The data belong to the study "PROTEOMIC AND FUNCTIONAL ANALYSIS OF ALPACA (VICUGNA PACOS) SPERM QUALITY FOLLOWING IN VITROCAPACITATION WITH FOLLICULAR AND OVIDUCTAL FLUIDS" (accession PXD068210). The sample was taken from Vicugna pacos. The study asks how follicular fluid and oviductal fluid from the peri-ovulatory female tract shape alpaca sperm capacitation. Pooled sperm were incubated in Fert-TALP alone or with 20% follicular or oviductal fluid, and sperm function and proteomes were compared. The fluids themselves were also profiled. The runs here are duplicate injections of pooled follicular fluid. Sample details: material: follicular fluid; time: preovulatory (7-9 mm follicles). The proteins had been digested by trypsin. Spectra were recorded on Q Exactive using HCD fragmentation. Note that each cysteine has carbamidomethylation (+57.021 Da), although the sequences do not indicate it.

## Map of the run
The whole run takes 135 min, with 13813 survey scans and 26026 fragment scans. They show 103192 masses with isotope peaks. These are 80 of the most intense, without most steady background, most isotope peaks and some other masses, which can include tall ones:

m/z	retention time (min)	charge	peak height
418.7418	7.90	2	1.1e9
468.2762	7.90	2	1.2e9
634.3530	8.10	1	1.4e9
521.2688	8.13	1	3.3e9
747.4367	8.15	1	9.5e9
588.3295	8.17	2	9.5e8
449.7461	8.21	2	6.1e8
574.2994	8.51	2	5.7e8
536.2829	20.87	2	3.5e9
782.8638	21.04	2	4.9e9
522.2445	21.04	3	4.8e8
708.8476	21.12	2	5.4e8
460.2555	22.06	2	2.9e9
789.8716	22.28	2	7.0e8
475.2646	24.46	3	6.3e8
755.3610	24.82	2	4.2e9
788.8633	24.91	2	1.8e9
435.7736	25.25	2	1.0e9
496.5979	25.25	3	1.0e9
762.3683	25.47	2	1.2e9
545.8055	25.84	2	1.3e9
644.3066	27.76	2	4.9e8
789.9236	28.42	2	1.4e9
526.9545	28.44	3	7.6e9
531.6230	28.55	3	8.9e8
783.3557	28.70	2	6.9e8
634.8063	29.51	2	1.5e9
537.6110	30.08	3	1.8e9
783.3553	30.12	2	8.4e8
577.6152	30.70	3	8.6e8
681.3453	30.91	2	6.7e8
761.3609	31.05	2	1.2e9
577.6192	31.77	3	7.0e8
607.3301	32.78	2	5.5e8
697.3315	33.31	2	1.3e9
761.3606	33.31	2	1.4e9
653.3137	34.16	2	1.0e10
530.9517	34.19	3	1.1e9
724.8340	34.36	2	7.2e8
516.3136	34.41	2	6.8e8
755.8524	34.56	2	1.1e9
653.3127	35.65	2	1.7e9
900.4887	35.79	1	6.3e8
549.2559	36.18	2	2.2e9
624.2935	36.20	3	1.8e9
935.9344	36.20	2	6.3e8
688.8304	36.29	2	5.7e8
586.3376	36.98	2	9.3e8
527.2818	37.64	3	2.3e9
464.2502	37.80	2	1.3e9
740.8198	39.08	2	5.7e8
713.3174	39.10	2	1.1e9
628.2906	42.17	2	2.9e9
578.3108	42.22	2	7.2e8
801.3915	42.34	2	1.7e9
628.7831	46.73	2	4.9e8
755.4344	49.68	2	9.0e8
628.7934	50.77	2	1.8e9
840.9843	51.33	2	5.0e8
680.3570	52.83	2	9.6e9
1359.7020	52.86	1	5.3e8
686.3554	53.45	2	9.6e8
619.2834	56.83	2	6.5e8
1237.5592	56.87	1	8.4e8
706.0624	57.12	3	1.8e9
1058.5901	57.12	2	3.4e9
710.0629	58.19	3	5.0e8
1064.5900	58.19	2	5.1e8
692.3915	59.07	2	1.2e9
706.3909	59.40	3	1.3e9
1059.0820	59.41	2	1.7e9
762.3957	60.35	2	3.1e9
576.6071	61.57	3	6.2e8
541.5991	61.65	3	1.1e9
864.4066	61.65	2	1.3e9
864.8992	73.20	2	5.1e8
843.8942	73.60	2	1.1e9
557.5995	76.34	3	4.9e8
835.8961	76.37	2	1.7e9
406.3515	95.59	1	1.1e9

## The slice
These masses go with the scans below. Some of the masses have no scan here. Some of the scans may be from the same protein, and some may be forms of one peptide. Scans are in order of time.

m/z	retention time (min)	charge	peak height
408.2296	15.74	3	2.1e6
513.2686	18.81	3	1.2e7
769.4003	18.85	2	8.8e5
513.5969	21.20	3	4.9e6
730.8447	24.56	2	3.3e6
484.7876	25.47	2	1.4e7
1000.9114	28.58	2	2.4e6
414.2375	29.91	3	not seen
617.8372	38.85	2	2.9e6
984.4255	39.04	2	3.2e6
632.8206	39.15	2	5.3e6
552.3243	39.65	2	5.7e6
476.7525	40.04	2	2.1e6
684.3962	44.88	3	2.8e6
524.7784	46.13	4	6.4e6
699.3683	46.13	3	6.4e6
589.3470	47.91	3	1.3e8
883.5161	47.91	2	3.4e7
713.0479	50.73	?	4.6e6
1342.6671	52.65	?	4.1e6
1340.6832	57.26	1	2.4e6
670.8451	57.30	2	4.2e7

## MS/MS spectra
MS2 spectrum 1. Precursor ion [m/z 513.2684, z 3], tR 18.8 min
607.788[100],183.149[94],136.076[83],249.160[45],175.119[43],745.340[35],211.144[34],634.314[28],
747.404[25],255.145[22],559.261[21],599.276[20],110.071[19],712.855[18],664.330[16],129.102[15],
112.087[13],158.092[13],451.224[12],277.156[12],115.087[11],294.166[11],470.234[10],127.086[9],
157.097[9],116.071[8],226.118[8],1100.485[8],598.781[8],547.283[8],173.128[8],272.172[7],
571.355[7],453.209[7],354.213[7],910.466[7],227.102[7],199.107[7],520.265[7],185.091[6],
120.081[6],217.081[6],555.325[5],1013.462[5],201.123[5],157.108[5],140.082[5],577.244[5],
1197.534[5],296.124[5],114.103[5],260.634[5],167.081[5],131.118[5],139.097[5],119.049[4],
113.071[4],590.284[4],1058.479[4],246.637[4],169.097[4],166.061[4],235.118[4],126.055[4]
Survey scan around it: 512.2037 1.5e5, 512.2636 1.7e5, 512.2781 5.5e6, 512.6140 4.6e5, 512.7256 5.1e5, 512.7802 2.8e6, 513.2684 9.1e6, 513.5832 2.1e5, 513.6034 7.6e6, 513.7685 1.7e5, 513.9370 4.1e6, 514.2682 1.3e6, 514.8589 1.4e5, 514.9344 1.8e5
Hits:
- IPLPSERPAGCGQR (very high, 99%)
From: Coagulation factor XII (F12, A0ABM5C3P6)
Ion assignments: 607.788 [y11^2], 183.149 [a2], 175.119 [y1], 745.340 [y7], 211.144 [b2], 559.261 [y10^2], 599.276 [y11-NH3^2], 712.855 [y13^2], 664.330 [y12^2], 112.087 [imm(R-NH3)], 158.092 [y1-NH3], 451.224 [y8^2], 470.234 [internal PSER], 157.097 [internal PS-CO], 226.118 [internal PAG], 1100.485 [y10-NH3], 598.781 [y11-H2O^2], 185.091 [internal PS], 217.081 [internal SE], 1013.462 [y9-NH3], 157.108 [y1-H2O], 1197.534 [y11-NH3], 167.081 [internal PS-H2O], 169.097 [internal PA]

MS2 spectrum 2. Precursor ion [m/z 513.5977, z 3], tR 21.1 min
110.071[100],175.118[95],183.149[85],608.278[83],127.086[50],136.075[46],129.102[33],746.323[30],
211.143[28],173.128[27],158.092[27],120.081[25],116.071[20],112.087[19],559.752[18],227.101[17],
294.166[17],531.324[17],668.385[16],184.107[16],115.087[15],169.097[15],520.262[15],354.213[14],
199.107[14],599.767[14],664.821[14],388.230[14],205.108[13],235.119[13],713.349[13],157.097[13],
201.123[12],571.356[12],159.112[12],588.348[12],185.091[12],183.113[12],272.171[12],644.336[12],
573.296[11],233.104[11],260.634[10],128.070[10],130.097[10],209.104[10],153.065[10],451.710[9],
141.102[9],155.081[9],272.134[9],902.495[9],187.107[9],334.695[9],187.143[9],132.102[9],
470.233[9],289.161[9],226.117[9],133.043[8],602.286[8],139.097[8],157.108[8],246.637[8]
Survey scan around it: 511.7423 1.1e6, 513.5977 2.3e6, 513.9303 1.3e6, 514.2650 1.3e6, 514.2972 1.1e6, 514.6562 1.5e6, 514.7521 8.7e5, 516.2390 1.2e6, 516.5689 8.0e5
Against scan 1, this peptide measures about 0.99 Da heavier. Recurring here: scan 1's b2 and y1. Shifted by that mass, divided by the ion's charge: scan 1's y7 to 746.323, y10^2 to 559.752, y11^2 to 608.278, y12^2 to 664.821, y13^2 to 713.349.
Hits:
- IPLPSERPAGCGQ(+0.98)R (high, 95%)
From: Coagulation factor XII (F12, A0ABM5C3P6)
Ion assignments: 175.118 [y1], 183.149 [a2], 608.278 [y11^2], 746.323 [y7], 211.143 [b2], 158.092 [y1-NH3], 112.087 [imm(R-NH3)], 559.752 [y10^2], 599.767 [y11-NH3^2], 664.821 [y12^2], 713.349 [y13^2], 470.233 [internal PSER], 226.117 [internal PAG], 133.043 [imm(C(cam))], 157.108 [y1-H2O]

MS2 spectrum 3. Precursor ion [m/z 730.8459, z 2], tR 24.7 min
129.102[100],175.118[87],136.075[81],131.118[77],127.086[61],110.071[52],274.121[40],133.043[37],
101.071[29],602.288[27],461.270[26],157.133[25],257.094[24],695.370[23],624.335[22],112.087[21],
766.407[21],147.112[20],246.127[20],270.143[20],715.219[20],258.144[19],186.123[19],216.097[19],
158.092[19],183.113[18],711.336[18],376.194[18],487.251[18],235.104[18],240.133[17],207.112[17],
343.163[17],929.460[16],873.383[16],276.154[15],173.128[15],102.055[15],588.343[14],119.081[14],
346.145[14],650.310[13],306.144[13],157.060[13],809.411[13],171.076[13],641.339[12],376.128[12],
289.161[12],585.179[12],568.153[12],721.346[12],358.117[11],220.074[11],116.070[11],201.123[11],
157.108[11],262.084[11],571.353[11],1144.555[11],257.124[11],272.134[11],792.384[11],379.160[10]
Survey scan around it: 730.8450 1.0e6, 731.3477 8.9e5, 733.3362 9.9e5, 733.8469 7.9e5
Hits: no confident match

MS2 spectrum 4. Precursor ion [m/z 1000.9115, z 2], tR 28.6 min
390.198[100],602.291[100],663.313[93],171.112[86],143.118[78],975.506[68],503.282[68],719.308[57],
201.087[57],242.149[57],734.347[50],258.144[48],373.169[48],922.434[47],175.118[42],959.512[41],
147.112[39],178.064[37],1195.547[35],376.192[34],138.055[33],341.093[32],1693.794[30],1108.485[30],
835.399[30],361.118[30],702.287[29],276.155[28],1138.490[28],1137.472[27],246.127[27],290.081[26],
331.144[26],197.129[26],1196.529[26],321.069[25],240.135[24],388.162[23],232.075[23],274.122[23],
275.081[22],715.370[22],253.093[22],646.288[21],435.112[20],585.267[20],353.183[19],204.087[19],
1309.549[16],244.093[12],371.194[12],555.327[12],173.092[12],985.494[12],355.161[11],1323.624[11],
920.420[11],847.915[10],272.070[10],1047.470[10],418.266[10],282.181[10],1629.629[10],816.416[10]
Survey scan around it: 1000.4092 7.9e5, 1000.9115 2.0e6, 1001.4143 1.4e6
Hits:
- GLAECCNSGESTACLNEK isolated at M+1 (very high, 99%)
From: Vitamin D-binding protein (GC, A0ABM5E801)
Ion assignments: 390.198 [y3], 663.313 [y5], 171.112 [b2], 143.118 [a2], 503.282 [y4], 201.087 [internal AE], 242.149 [b3], 734.347 [y6], 258.144 [y2-H2O], 373.169 [y3-NH3], 922.434 [y8], 147.112 [y1], 1108.485 [y10], 835.399 [y7], 361.118 [internal AEC], 276.155 [y2], 246.127 [internal CL-CO], 290.081 [internal EC], 321.069 [internal CC], 388.162 [internal CLN], 232.075 [internal AC], 274.122 [internal CL], 275.081 [internal CN], 646.288 [y5-NH3], 435.112 [internal CCN], 353.183 [b4-H2O], 1309.549 [y12], 244.093 [internal NE], 371.194 [b4], 173.092 [internal TA], 272.070 [internal EC-H2O], 1629.629 [y14]

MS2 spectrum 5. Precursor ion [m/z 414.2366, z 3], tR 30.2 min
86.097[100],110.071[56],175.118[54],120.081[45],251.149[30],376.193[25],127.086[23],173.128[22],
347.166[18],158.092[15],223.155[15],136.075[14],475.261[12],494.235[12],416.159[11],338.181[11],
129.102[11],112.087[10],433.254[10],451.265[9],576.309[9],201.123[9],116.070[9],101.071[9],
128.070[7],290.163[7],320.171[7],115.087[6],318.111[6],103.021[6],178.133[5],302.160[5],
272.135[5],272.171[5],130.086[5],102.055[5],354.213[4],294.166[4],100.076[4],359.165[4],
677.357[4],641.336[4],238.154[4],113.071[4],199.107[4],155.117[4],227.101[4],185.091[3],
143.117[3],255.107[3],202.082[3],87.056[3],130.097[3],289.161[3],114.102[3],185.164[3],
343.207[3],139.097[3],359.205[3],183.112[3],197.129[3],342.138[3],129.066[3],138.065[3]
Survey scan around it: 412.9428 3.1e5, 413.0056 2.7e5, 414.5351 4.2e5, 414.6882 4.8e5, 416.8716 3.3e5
Hits:
- HLSLLTTVSNR (very high, 99%)
From: Vitamin D-binding protein (GC, A0ABM5E801)
Ion assignments: 86.097 [imm(L/I)], 110.071 [imm(H)], 175.118 [y1], 251.149 [b2], 376.193 [y3], 173.128 [internal LS-CO], 158.092 [y1-NH3], 223.155 [a2], 475.261 [y4], 338.181 [b3], 112.087 [imm(R-NH3)], 451.265 [b4], 576.309 [y5], 201.123 [internal LS], 320.171 [b3-H2O], 272.135 [y2-NH3], 359.165 [y3-NH3], 677.357 [y6], 202.082 [internal SN], 87.056 [imm(N)], 289.161 [y2], 183.112 [internal LS-H2O]

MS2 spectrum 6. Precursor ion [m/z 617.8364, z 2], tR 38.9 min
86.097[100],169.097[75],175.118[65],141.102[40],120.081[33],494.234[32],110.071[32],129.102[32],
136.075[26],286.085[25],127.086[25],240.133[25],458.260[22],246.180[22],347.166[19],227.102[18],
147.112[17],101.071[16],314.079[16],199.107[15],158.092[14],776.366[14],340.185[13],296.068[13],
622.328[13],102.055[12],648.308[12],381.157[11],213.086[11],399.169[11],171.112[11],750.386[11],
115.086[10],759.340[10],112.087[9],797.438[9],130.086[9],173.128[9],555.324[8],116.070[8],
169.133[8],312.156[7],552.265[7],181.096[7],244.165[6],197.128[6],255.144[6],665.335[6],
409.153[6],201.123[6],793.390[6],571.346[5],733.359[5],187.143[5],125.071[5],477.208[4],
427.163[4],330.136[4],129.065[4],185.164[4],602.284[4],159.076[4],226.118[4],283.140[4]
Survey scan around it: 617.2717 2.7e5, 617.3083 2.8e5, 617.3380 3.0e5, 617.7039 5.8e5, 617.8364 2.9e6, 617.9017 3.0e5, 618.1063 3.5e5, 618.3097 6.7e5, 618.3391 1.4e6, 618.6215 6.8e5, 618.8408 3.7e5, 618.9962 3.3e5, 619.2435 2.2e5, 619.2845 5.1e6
Hits:
- PAAPTPELPDVK (very high, 99%)
From: Vitamin D-binding protein (GC, A0ABM5E801)
Ion assignments: 86.097 [imm(L/I)], 169.097 [b2], 141.102 [a2], 129.102 [y1-H2O], 240.133 [b3], 458.260 [y4], 246.180 [y2], 147.112 [y1], 340.185 [internal PEL], 102.055 [imm(E)], 797.438 [y7], 130.086 [y1-NH3], 312.156 [internal PDV], 552.265 [internal PELPD], 571.346 [y5]

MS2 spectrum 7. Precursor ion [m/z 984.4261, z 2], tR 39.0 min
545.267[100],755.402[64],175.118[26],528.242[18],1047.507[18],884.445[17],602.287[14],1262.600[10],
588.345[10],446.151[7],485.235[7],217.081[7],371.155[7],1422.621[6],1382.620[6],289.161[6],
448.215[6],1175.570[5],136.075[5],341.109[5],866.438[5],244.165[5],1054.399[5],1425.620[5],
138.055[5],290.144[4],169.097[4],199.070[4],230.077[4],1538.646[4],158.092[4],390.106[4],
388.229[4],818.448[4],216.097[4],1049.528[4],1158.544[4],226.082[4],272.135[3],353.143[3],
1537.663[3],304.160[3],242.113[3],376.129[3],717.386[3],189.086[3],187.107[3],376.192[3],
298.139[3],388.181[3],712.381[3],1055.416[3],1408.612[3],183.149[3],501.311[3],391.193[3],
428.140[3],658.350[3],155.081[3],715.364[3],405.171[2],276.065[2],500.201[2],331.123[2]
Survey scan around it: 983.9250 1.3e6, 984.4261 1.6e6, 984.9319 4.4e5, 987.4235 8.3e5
Hits:
- VSENDCSQYEPIPGSER isolated at M+1 (very high, 98%)
From: Complement component C8 alpha chain (C8A, A0A6J0AEI7)
Ion assignments: 545.267 [y5], 755.402 [y7], 175.118 [y1], 528.242 [y5-NH3], 1047.507 [y9], 884.445 [y8], 1262.600 [y11], 446.151 [internal SEND], 217.081 [internal SE], 371.155 [internal PGSE], 1422.621 [y12], 448.215 [y4], 1175.570 [y10], 136.075 [imm(Y)], 866.438 [y8-H2O], 169.097 [b2-H2O], 199.070 [internal SE-H2O], 230.077 [internal ND], 158.092 [y1-NH3], 390.106 [internal NDC], 216.097 [internal SQ], 1158.544 [y10-NH3], 1537.663 [y13], 304.160 [y2], 242.113 [internal PGS], 376.129 [internal CSQ], 189.086 [internal SE-CO], 187.107 [b2], 298.139 [b3-H2O], 391.193 [y3], 658.350 [y6], 155.081 [internal PG], 276.065 [internal DC], 331.123 [internal SEN]

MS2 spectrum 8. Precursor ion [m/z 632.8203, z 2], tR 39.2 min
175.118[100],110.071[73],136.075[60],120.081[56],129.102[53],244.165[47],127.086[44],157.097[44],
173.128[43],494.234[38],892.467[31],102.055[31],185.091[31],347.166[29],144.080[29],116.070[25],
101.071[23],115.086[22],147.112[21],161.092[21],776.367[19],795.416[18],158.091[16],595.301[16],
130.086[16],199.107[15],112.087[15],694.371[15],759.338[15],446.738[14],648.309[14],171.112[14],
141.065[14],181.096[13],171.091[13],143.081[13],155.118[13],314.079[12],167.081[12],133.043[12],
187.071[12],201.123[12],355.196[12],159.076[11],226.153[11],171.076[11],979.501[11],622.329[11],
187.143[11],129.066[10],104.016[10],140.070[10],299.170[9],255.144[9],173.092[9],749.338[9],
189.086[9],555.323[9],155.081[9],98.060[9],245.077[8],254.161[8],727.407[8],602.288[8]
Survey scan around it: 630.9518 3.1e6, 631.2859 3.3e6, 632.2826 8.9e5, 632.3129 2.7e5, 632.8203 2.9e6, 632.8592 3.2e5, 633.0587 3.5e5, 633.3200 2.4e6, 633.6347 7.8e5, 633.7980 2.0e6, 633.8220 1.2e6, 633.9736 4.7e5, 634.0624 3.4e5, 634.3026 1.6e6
Hits:
- TSPSPTVCFLR (very high, 99%)
From: Vitamin D-binding protein (GC, A0ABM5E801)
Ion assignments: 175.118 [y1], 120.081 [imm(F)], 892.467 [y7], 161.092 [a2], 795.416 [y6], 158.091 [y1-NH3], 595.301 [y4], 112.087 [imm(R-NH3)], 694.371 [y5], 446.738 [y7^2], 133.043 [imm(C(cam))], 171.076 [b2-H2O], 979.501 [y8], 189.086 [b2]

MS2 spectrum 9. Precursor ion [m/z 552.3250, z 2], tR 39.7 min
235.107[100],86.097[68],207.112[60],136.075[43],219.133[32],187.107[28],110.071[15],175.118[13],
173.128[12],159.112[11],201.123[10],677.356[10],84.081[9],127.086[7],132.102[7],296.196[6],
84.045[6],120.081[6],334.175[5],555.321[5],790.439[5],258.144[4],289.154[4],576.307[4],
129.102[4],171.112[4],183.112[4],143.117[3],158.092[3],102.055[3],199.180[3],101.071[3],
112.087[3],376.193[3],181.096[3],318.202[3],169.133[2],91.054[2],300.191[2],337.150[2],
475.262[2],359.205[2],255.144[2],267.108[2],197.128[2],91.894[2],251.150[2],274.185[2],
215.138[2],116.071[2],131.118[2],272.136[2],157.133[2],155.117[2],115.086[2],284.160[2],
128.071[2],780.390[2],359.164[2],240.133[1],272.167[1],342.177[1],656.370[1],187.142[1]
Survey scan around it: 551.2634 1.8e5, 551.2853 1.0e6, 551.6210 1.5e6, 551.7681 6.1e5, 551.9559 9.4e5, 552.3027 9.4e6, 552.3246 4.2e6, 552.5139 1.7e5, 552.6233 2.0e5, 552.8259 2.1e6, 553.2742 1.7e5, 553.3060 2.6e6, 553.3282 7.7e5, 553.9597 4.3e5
Compared with scan 5, the neutral mass is about 137.05 Da lighter. Recurring here: scan 5's y1, y3, y4, y5 and y6. Shifted by that mass: that scan's b3 to 201.123 (b2 here).
Hits:
- LSLLTTVSNR (high, 95%)
From: Vitamin D-binding protein (GC, A0ABM5E801)
Ion assignments: 86.097 [imm(L/I)], 175.118 [y1], 173.128 [a2], 201.123 [b2], 677.356 [y6], 296.196 [b3-H2O], 790.439 [y7], 576.307 [y5], 183.112 [b2-H2O], 158.092 [y1-NH3], 112.087 [imm(R-NH3)], 376.193 [y3], 475.262 [y4], 272.136 [y2-NH3], 359.164 [y3-NH3]

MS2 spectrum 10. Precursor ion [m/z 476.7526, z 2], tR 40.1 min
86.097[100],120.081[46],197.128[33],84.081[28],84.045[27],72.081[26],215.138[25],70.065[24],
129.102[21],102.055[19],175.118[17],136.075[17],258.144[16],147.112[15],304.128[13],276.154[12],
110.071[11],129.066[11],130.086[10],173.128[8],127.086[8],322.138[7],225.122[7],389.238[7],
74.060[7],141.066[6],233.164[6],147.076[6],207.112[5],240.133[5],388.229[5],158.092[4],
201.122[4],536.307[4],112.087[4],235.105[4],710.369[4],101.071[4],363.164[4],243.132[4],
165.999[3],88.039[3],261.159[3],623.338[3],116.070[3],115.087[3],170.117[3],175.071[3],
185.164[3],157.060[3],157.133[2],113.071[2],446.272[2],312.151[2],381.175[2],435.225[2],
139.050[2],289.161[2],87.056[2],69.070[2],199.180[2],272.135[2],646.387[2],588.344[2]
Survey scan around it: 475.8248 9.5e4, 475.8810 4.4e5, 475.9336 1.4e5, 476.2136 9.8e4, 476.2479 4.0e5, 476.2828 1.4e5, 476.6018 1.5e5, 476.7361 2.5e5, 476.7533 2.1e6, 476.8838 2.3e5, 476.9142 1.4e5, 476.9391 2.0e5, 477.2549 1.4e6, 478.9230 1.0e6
Hits:
- ELSSFIEK (very high, 99%)
From: Vitamin D-binding protein (GC, A0ABM5E801)
Ion assignments: 86.097 [imm(L/I)], 120.081 [imm(F)], 84.081 [imm(K-NH3)], 84.045 [imm(E-H2O)], 215.138 [a2], 129.102 [y1-H2O], 102.055 [a1], 258.144 [y2-H2O], 147.112 [y1], 304.128 [internal SSF-H2O], 276.154 [y2], 130.086 [y1-NH3], 173.128 [internal LS-CO], 322.138 [internal SSF], 225.122 [b2-H2O], 389.238 [y3], 233.164 [internal FI-CO], 147.076 [internal SS-CO], 207.112 [internal SF-CO], 201.122 [internal LS], 536.307 [y4], 235.105 [internal SF], 710.369 [y6], 243.132 [b2], 261.159 [internal FI], 623.338 [y5], 175.071 [internal SS], 157.060 [internal SS-H2O], 312.151 [b3-H2O], 435.225 [internal LSSF]

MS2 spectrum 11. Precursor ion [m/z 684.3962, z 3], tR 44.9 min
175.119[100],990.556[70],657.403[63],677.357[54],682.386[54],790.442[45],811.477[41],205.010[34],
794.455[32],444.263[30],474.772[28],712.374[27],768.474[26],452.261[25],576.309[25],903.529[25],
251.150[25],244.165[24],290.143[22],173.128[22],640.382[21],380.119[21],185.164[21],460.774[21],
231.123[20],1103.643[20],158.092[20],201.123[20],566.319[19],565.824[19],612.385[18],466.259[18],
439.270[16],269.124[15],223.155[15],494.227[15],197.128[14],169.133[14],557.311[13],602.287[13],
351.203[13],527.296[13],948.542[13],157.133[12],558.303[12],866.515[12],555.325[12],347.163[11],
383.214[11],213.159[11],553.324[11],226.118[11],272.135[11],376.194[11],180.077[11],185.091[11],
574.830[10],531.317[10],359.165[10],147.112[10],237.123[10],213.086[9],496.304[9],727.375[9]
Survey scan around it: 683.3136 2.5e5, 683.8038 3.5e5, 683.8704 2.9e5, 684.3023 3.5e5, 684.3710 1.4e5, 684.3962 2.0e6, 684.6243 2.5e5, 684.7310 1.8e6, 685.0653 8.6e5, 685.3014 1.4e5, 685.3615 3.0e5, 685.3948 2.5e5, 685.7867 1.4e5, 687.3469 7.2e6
Compared with scan 5, this peptide measures about 810.48 Da heavier. Recurring here: that scan's y1, y3, y5 and y6.
Hits:
- ERLQLK(+43.01)HLSLLTTVSNR (high, 90%)
From: Vitamin D-binding protein (GC, A0ABM5E801)
Ion assignments: 175.119 [y1], 990.556 [y9], 677.357 [y6], 790.442 [y7], 811.477 [b6], 794.455 [b6-NH3], 474.772 [b7^2], 452.261 [y8^2], 576.309 [y5], 903.529 [y8], 251.150 [internal HL], 173.128 [internal LS-CO], 640.382 [b5], 1103.643 [y10], 158.092 [y1-NH3], 201.123 [internal LS], 566.319 [b9-NH3^2], 565.824 [b9-H2O^2], 612.385 [a5], 466.259 [b7-NH3^2], 269.124 [b2-NH3], 223.155 [internal HL-CO], 527.296 [b4], 948.542 [b7], 558.303 [y5-H2O], 272.135 [y2-NH3], 376.194 [y3], 574.830 [b9^2], 531.317 [b8^2], 359.165 [y3-NH3]

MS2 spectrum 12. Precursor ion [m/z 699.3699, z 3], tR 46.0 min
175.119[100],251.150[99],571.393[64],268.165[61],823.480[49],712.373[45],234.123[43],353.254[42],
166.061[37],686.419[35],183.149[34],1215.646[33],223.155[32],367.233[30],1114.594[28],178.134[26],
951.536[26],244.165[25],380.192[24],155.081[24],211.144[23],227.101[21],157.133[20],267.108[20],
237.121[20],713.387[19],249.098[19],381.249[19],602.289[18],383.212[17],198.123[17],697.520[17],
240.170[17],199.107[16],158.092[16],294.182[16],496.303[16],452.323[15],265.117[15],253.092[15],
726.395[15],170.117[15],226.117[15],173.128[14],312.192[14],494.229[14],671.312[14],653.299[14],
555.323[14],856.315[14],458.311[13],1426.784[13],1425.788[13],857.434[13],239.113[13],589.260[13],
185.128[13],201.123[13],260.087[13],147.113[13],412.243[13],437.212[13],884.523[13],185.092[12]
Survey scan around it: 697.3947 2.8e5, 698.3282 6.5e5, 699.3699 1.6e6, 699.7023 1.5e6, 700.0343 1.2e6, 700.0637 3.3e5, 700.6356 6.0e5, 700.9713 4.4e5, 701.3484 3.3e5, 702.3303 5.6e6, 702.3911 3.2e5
Hits:
- LHEGFSPITYQHDLALVR (very high, 99%)
From: Coagulation factor XII (F12, A0ABM5C3P6)
Ion assignments: 175.119 [y1], 251.150 [b2], 571.393 [y5], 823.480 [y7], 686.419 [y6], 1215.646 [y10], 223.155 [a2], 1114.594 [y9], 951.536 [y8], 380.192 [b3], 713.387 [y12^2], 158.092 [y1-NH3], 294.182 [internal PIT-H2O], 312.192 [internal PIT], 671.312 [b6], 653.299 [b6-H2O], 458.311 [y4], 1426.784 [y12 M+1], 1425.788 [y12], 412.243 [y7^2], 437.212 [b4]

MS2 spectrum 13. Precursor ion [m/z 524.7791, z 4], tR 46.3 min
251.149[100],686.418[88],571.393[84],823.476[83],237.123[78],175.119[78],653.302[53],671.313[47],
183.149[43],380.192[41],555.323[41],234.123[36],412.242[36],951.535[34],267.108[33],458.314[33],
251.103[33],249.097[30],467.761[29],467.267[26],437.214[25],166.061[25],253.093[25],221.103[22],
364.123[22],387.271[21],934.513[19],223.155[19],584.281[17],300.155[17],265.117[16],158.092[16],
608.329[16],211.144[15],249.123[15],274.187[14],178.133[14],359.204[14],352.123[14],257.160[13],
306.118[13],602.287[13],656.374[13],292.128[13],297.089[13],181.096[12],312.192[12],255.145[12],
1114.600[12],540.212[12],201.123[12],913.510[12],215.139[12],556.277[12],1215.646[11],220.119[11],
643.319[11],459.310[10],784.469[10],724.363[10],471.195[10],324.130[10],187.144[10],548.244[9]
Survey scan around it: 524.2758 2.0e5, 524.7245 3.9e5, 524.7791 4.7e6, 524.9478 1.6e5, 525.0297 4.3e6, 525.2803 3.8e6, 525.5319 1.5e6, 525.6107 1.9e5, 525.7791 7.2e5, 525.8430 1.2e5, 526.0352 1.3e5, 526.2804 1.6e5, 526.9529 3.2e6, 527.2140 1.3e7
Same neutral mass as scan 12, in a different charge state and at about the same time. Recurring here: scan 12's y1, y5, y6, y7, y7^2, y8, y9 and y10.
Hits:
- LHEGFSPITYQHDLALVR (very high, 99%)
From: Coagulation factor XII (F12, A0ABM5C3P6)
Ion assignments: 251.149 [b2], 686.418 [y6], 571.393 [y5], 823.476 [y7], 237.123 [internal TY-CO], 175.119 [y1], 653.302 [b6-H2O], 671.313 [b6], 183.149 [internal PI-CO], 380.192 [b3], 412.242 [y7^2], 951.535 [y8], 267.108 [internal HE], 249.097 [internal HE-H2O], 467.761 [y8-NH3^2], 467.267 [y8-H2O^2], 437.214 [b4], 253.093 [internal HD], 387.271 [y3], 934.513 [y8-NH3], 223.155 [a2], 584.281 [b5], 300.155 [internal DLA], 265.117 [internal TY], 158.092 [y1-NH3], 608.329 [y10^2], 211.144 [internal PI], 274.187 [y2], 257.160 [y2-NH3], 306.118 [internal HEG-H2O], 292.128 [internal YQ], 312.192 [internal PIT], 1114.600 [y9], 215.139 [internal IT], 1215.646 [y10], 643.319 [a6], 471.195 [internal HEGF], 324.130 [internal HEG], 187.144 [internal IT-CO]

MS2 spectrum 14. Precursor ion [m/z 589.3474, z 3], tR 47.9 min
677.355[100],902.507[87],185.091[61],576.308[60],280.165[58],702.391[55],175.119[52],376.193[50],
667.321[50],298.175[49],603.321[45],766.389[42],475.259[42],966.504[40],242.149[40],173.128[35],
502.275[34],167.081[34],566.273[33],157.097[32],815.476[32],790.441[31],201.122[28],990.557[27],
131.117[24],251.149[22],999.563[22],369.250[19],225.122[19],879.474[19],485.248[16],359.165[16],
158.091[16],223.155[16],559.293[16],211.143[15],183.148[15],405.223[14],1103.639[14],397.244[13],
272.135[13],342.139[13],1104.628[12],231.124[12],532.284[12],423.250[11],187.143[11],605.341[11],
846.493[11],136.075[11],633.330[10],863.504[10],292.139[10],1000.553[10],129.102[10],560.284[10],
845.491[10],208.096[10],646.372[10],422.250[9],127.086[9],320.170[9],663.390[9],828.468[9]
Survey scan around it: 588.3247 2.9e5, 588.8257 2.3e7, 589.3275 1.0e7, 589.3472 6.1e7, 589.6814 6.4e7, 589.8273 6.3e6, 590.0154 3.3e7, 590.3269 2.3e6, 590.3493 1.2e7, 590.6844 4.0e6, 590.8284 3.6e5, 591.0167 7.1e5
Compared with scan 11, the neutral mass is about 285.15 Da lighter. Recurring here: scan 11's y1, y3, y5, y6, y7, y9 and y10. Shifted by that mass: that scan's b4 to 242.149 (b2 here), b7 to 663.390 (b5 here).
Hits:
- LQLK(+43.01)HLSLLTTVSNR (high, 85%)
- something unlisted (very low, 15%)
From: Vitamin D-binding protein (GC, A0ABM5E801)
Ion assignments: 677.355 [y6], 576.308 [y5], 175.119 [y1], 376.193 [y3], 475.259 [y4], 242.149 [b2], 790.441 [y7], 990.557 [y9], 225.122 [b2-NH3], 359.165 [y3-NH3], 158.091 [y1-NH3], 1103.639 [y10], 272.135 [y2-NH3], 423.250 [b7-H2O^2], 863.504 [b7], 845.491 [b7-H2O], 422.250 [internal LK(+43.01)H], 663.390 [b5]

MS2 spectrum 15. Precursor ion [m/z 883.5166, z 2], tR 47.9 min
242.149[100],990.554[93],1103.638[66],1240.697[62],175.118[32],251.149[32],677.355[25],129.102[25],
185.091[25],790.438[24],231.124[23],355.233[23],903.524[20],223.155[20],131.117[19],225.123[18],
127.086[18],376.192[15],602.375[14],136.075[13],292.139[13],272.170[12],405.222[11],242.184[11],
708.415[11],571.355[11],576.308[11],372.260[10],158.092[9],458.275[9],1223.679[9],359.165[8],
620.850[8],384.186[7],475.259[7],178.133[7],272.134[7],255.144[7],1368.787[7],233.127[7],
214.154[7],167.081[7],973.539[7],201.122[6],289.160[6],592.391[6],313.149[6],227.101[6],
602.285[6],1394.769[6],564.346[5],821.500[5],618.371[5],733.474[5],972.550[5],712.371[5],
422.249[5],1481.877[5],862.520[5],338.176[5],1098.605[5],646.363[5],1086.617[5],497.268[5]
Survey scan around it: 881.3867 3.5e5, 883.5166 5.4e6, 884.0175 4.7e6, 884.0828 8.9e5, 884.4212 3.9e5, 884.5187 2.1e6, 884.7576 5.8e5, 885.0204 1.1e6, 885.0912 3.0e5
Same neutral mass as scan 14, in a different charge state and at about the same time. Recurring here: scan 14's y1, y3, y4, y5, y6, y7, y9 and y10.
Hits:
- LQLK(+43.01)HLSLLTTVSNR (high, 90%)
From: Vitamin D-binding protein (GC, A0ABM5E801)
Ion assignments: 242.149 [b2], 990.554 [y9], 1103.638 [y10], 1240.697 [y11], 175.118 [y1], 251.149 [internal HL], 677.355 [y6], 790.438 [y7], 355.233 [b3], 903.524 [y8], 223.155 [internal HL-CO], 225.123 [b2-NH3], 376.192 [y3], 576.308 [y5], 158.092 [y1-NH3], 1223.679 [y11-NH3], 359.165 [y3-NH3], 620.850 [y11^2], 475.259 [y4], 272.134 [y2-NH3], 214.154 [a2], 201.122 [internal LS], 289.160 [y2], 1394.769 [y12-NH3], 972.550 [y9-H2O], 422.249 [internal LK(+43.01)H], 646.363 [b5-NH3], 1086.617 [y10-NH3]

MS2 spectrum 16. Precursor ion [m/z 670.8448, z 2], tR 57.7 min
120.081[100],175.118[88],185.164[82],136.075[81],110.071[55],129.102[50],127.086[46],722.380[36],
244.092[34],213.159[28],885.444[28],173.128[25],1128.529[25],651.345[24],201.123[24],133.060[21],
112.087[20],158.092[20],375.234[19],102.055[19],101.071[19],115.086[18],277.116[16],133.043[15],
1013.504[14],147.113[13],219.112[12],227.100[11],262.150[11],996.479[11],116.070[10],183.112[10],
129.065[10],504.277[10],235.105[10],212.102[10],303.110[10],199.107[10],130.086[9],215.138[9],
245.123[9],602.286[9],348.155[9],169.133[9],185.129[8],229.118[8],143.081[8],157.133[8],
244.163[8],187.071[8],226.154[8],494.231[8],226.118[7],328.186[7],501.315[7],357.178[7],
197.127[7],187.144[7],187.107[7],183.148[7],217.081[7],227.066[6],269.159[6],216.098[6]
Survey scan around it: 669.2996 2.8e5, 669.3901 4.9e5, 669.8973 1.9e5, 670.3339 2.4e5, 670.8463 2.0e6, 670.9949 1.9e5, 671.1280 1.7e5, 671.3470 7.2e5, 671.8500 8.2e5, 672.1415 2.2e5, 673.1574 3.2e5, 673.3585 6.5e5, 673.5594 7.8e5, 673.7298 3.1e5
Hits:
- VLDQYAFELSR (very high, 99%)
From: Vitamin D-binding protein (GC, A0ABM5E801)
Ion assignments: 120.081 [imm(F)], 175.118 [y1], 185.164 [a2], 136.075 [imm(Y)], 722.380 [y6], 244.092 [internal DQ], 213.159 [b2], 885.444 [y7], 173.128 [internal LS-CO], 1128.529 [y9], 651.345 [y5], 201.123 [internal LS], 112.087 [imm(R-NH3)], 158.092 [y1-NH3], 375.234 [y3], 102.055 [imm(E)], 101.071 [imm(Q)], 277.116 [internal FE], 1013.504 [y8], 219.112 [internal AF], 262.150 [y2], 996.479 [y8-NH3], 183.112 [internal LS-H2O], 504.277 [y4], 235.105 [internal YA], 245.123 [y2-NH3], 602.286 [b5-NH3], 348.155 [internal AFE], 229.118 [internal LD], 328.186 [b3], 357.178 [internal LDQ], 216.098 [internal DQ-CO]

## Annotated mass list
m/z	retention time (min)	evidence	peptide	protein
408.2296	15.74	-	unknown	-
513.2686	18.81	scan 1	IPLPSERPAGCGQR	F12
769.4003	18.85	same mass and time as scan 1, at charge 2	IPLPSERPAGCGQR	F12
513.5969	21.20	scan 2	IPLPSERPAGCGQ(+0.98)R	F12
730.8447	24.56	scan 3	unknown	-
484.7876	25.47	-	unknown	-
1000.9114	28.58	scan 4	GLAECCNSGESTACLNEK isolated at M+1	Vitamin D-binding protein (A0ABM5E801)
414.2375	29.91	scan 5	HLSLLTTVSNR	Vitamin D-binding protein (A0ABM5E801)
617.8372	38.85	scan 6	PAAPTPELPDVK	Vitamin D-binding protein (A0ABM5E801)
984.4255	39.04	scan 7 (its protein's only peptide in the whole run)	VSENDCSQYEPIPGSER isolated at M+1	C8A (rests on one peptide)
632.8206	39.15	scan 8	TSPSPTVCFLR	Vitamin D-binding protein (A0ABM5E801)
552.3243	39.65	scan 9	LSLLTTVSNR	Vitamin D-binding protein (A0ABM5E801)
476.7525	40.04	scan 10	ELSSFIEK	Vitamin D-binding protein (A0ABM5E801)
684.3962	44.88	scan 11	ERLQLK(+43.01)HLSLLTTVSNR	Vitamin D-binding protein (A0ABM5E801)
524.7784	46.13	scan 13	LHEGFSPITYQHDLALVR	F12
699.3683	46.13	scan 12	LHEGFSPITYQHDLALVR	F12
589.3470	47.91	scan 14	LQLK(+43.01)HLSLLTTVSNR	Vitamin D-binding protein (A0ABM5E801)
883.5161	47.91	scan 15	LQLK(+43.01)HLSLLTTVSNR	Vitamin D-binding protein (A0ABM5E801)
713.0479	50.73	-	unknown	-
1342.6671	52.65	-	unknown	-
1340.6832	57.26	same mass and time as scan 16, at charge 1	VLDQYAFELSR	Vitamin D-binding protein (A0ABM5E801)
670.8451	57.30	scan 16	VLDQYAFELSR	Vitamin D-binding protein (A0ABM5E801)

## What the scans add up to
- Scans 1, 2, 12 and 13: 2 peptides of Coagulation factor XII (F12, A0ABM5C3P6). These scans cover residues 359-372 and 459-476 of its 627 residues.
- Scans 4, 5, 6, 8, 9, 10, 11, 14, 15 and 16: 9 peptides of Vitamin D-binding protein (GC, A0ABM5E801). These scans cover residues 147-174, 272-283, 298-308, 327-344 and 351-358 of its 429 residues.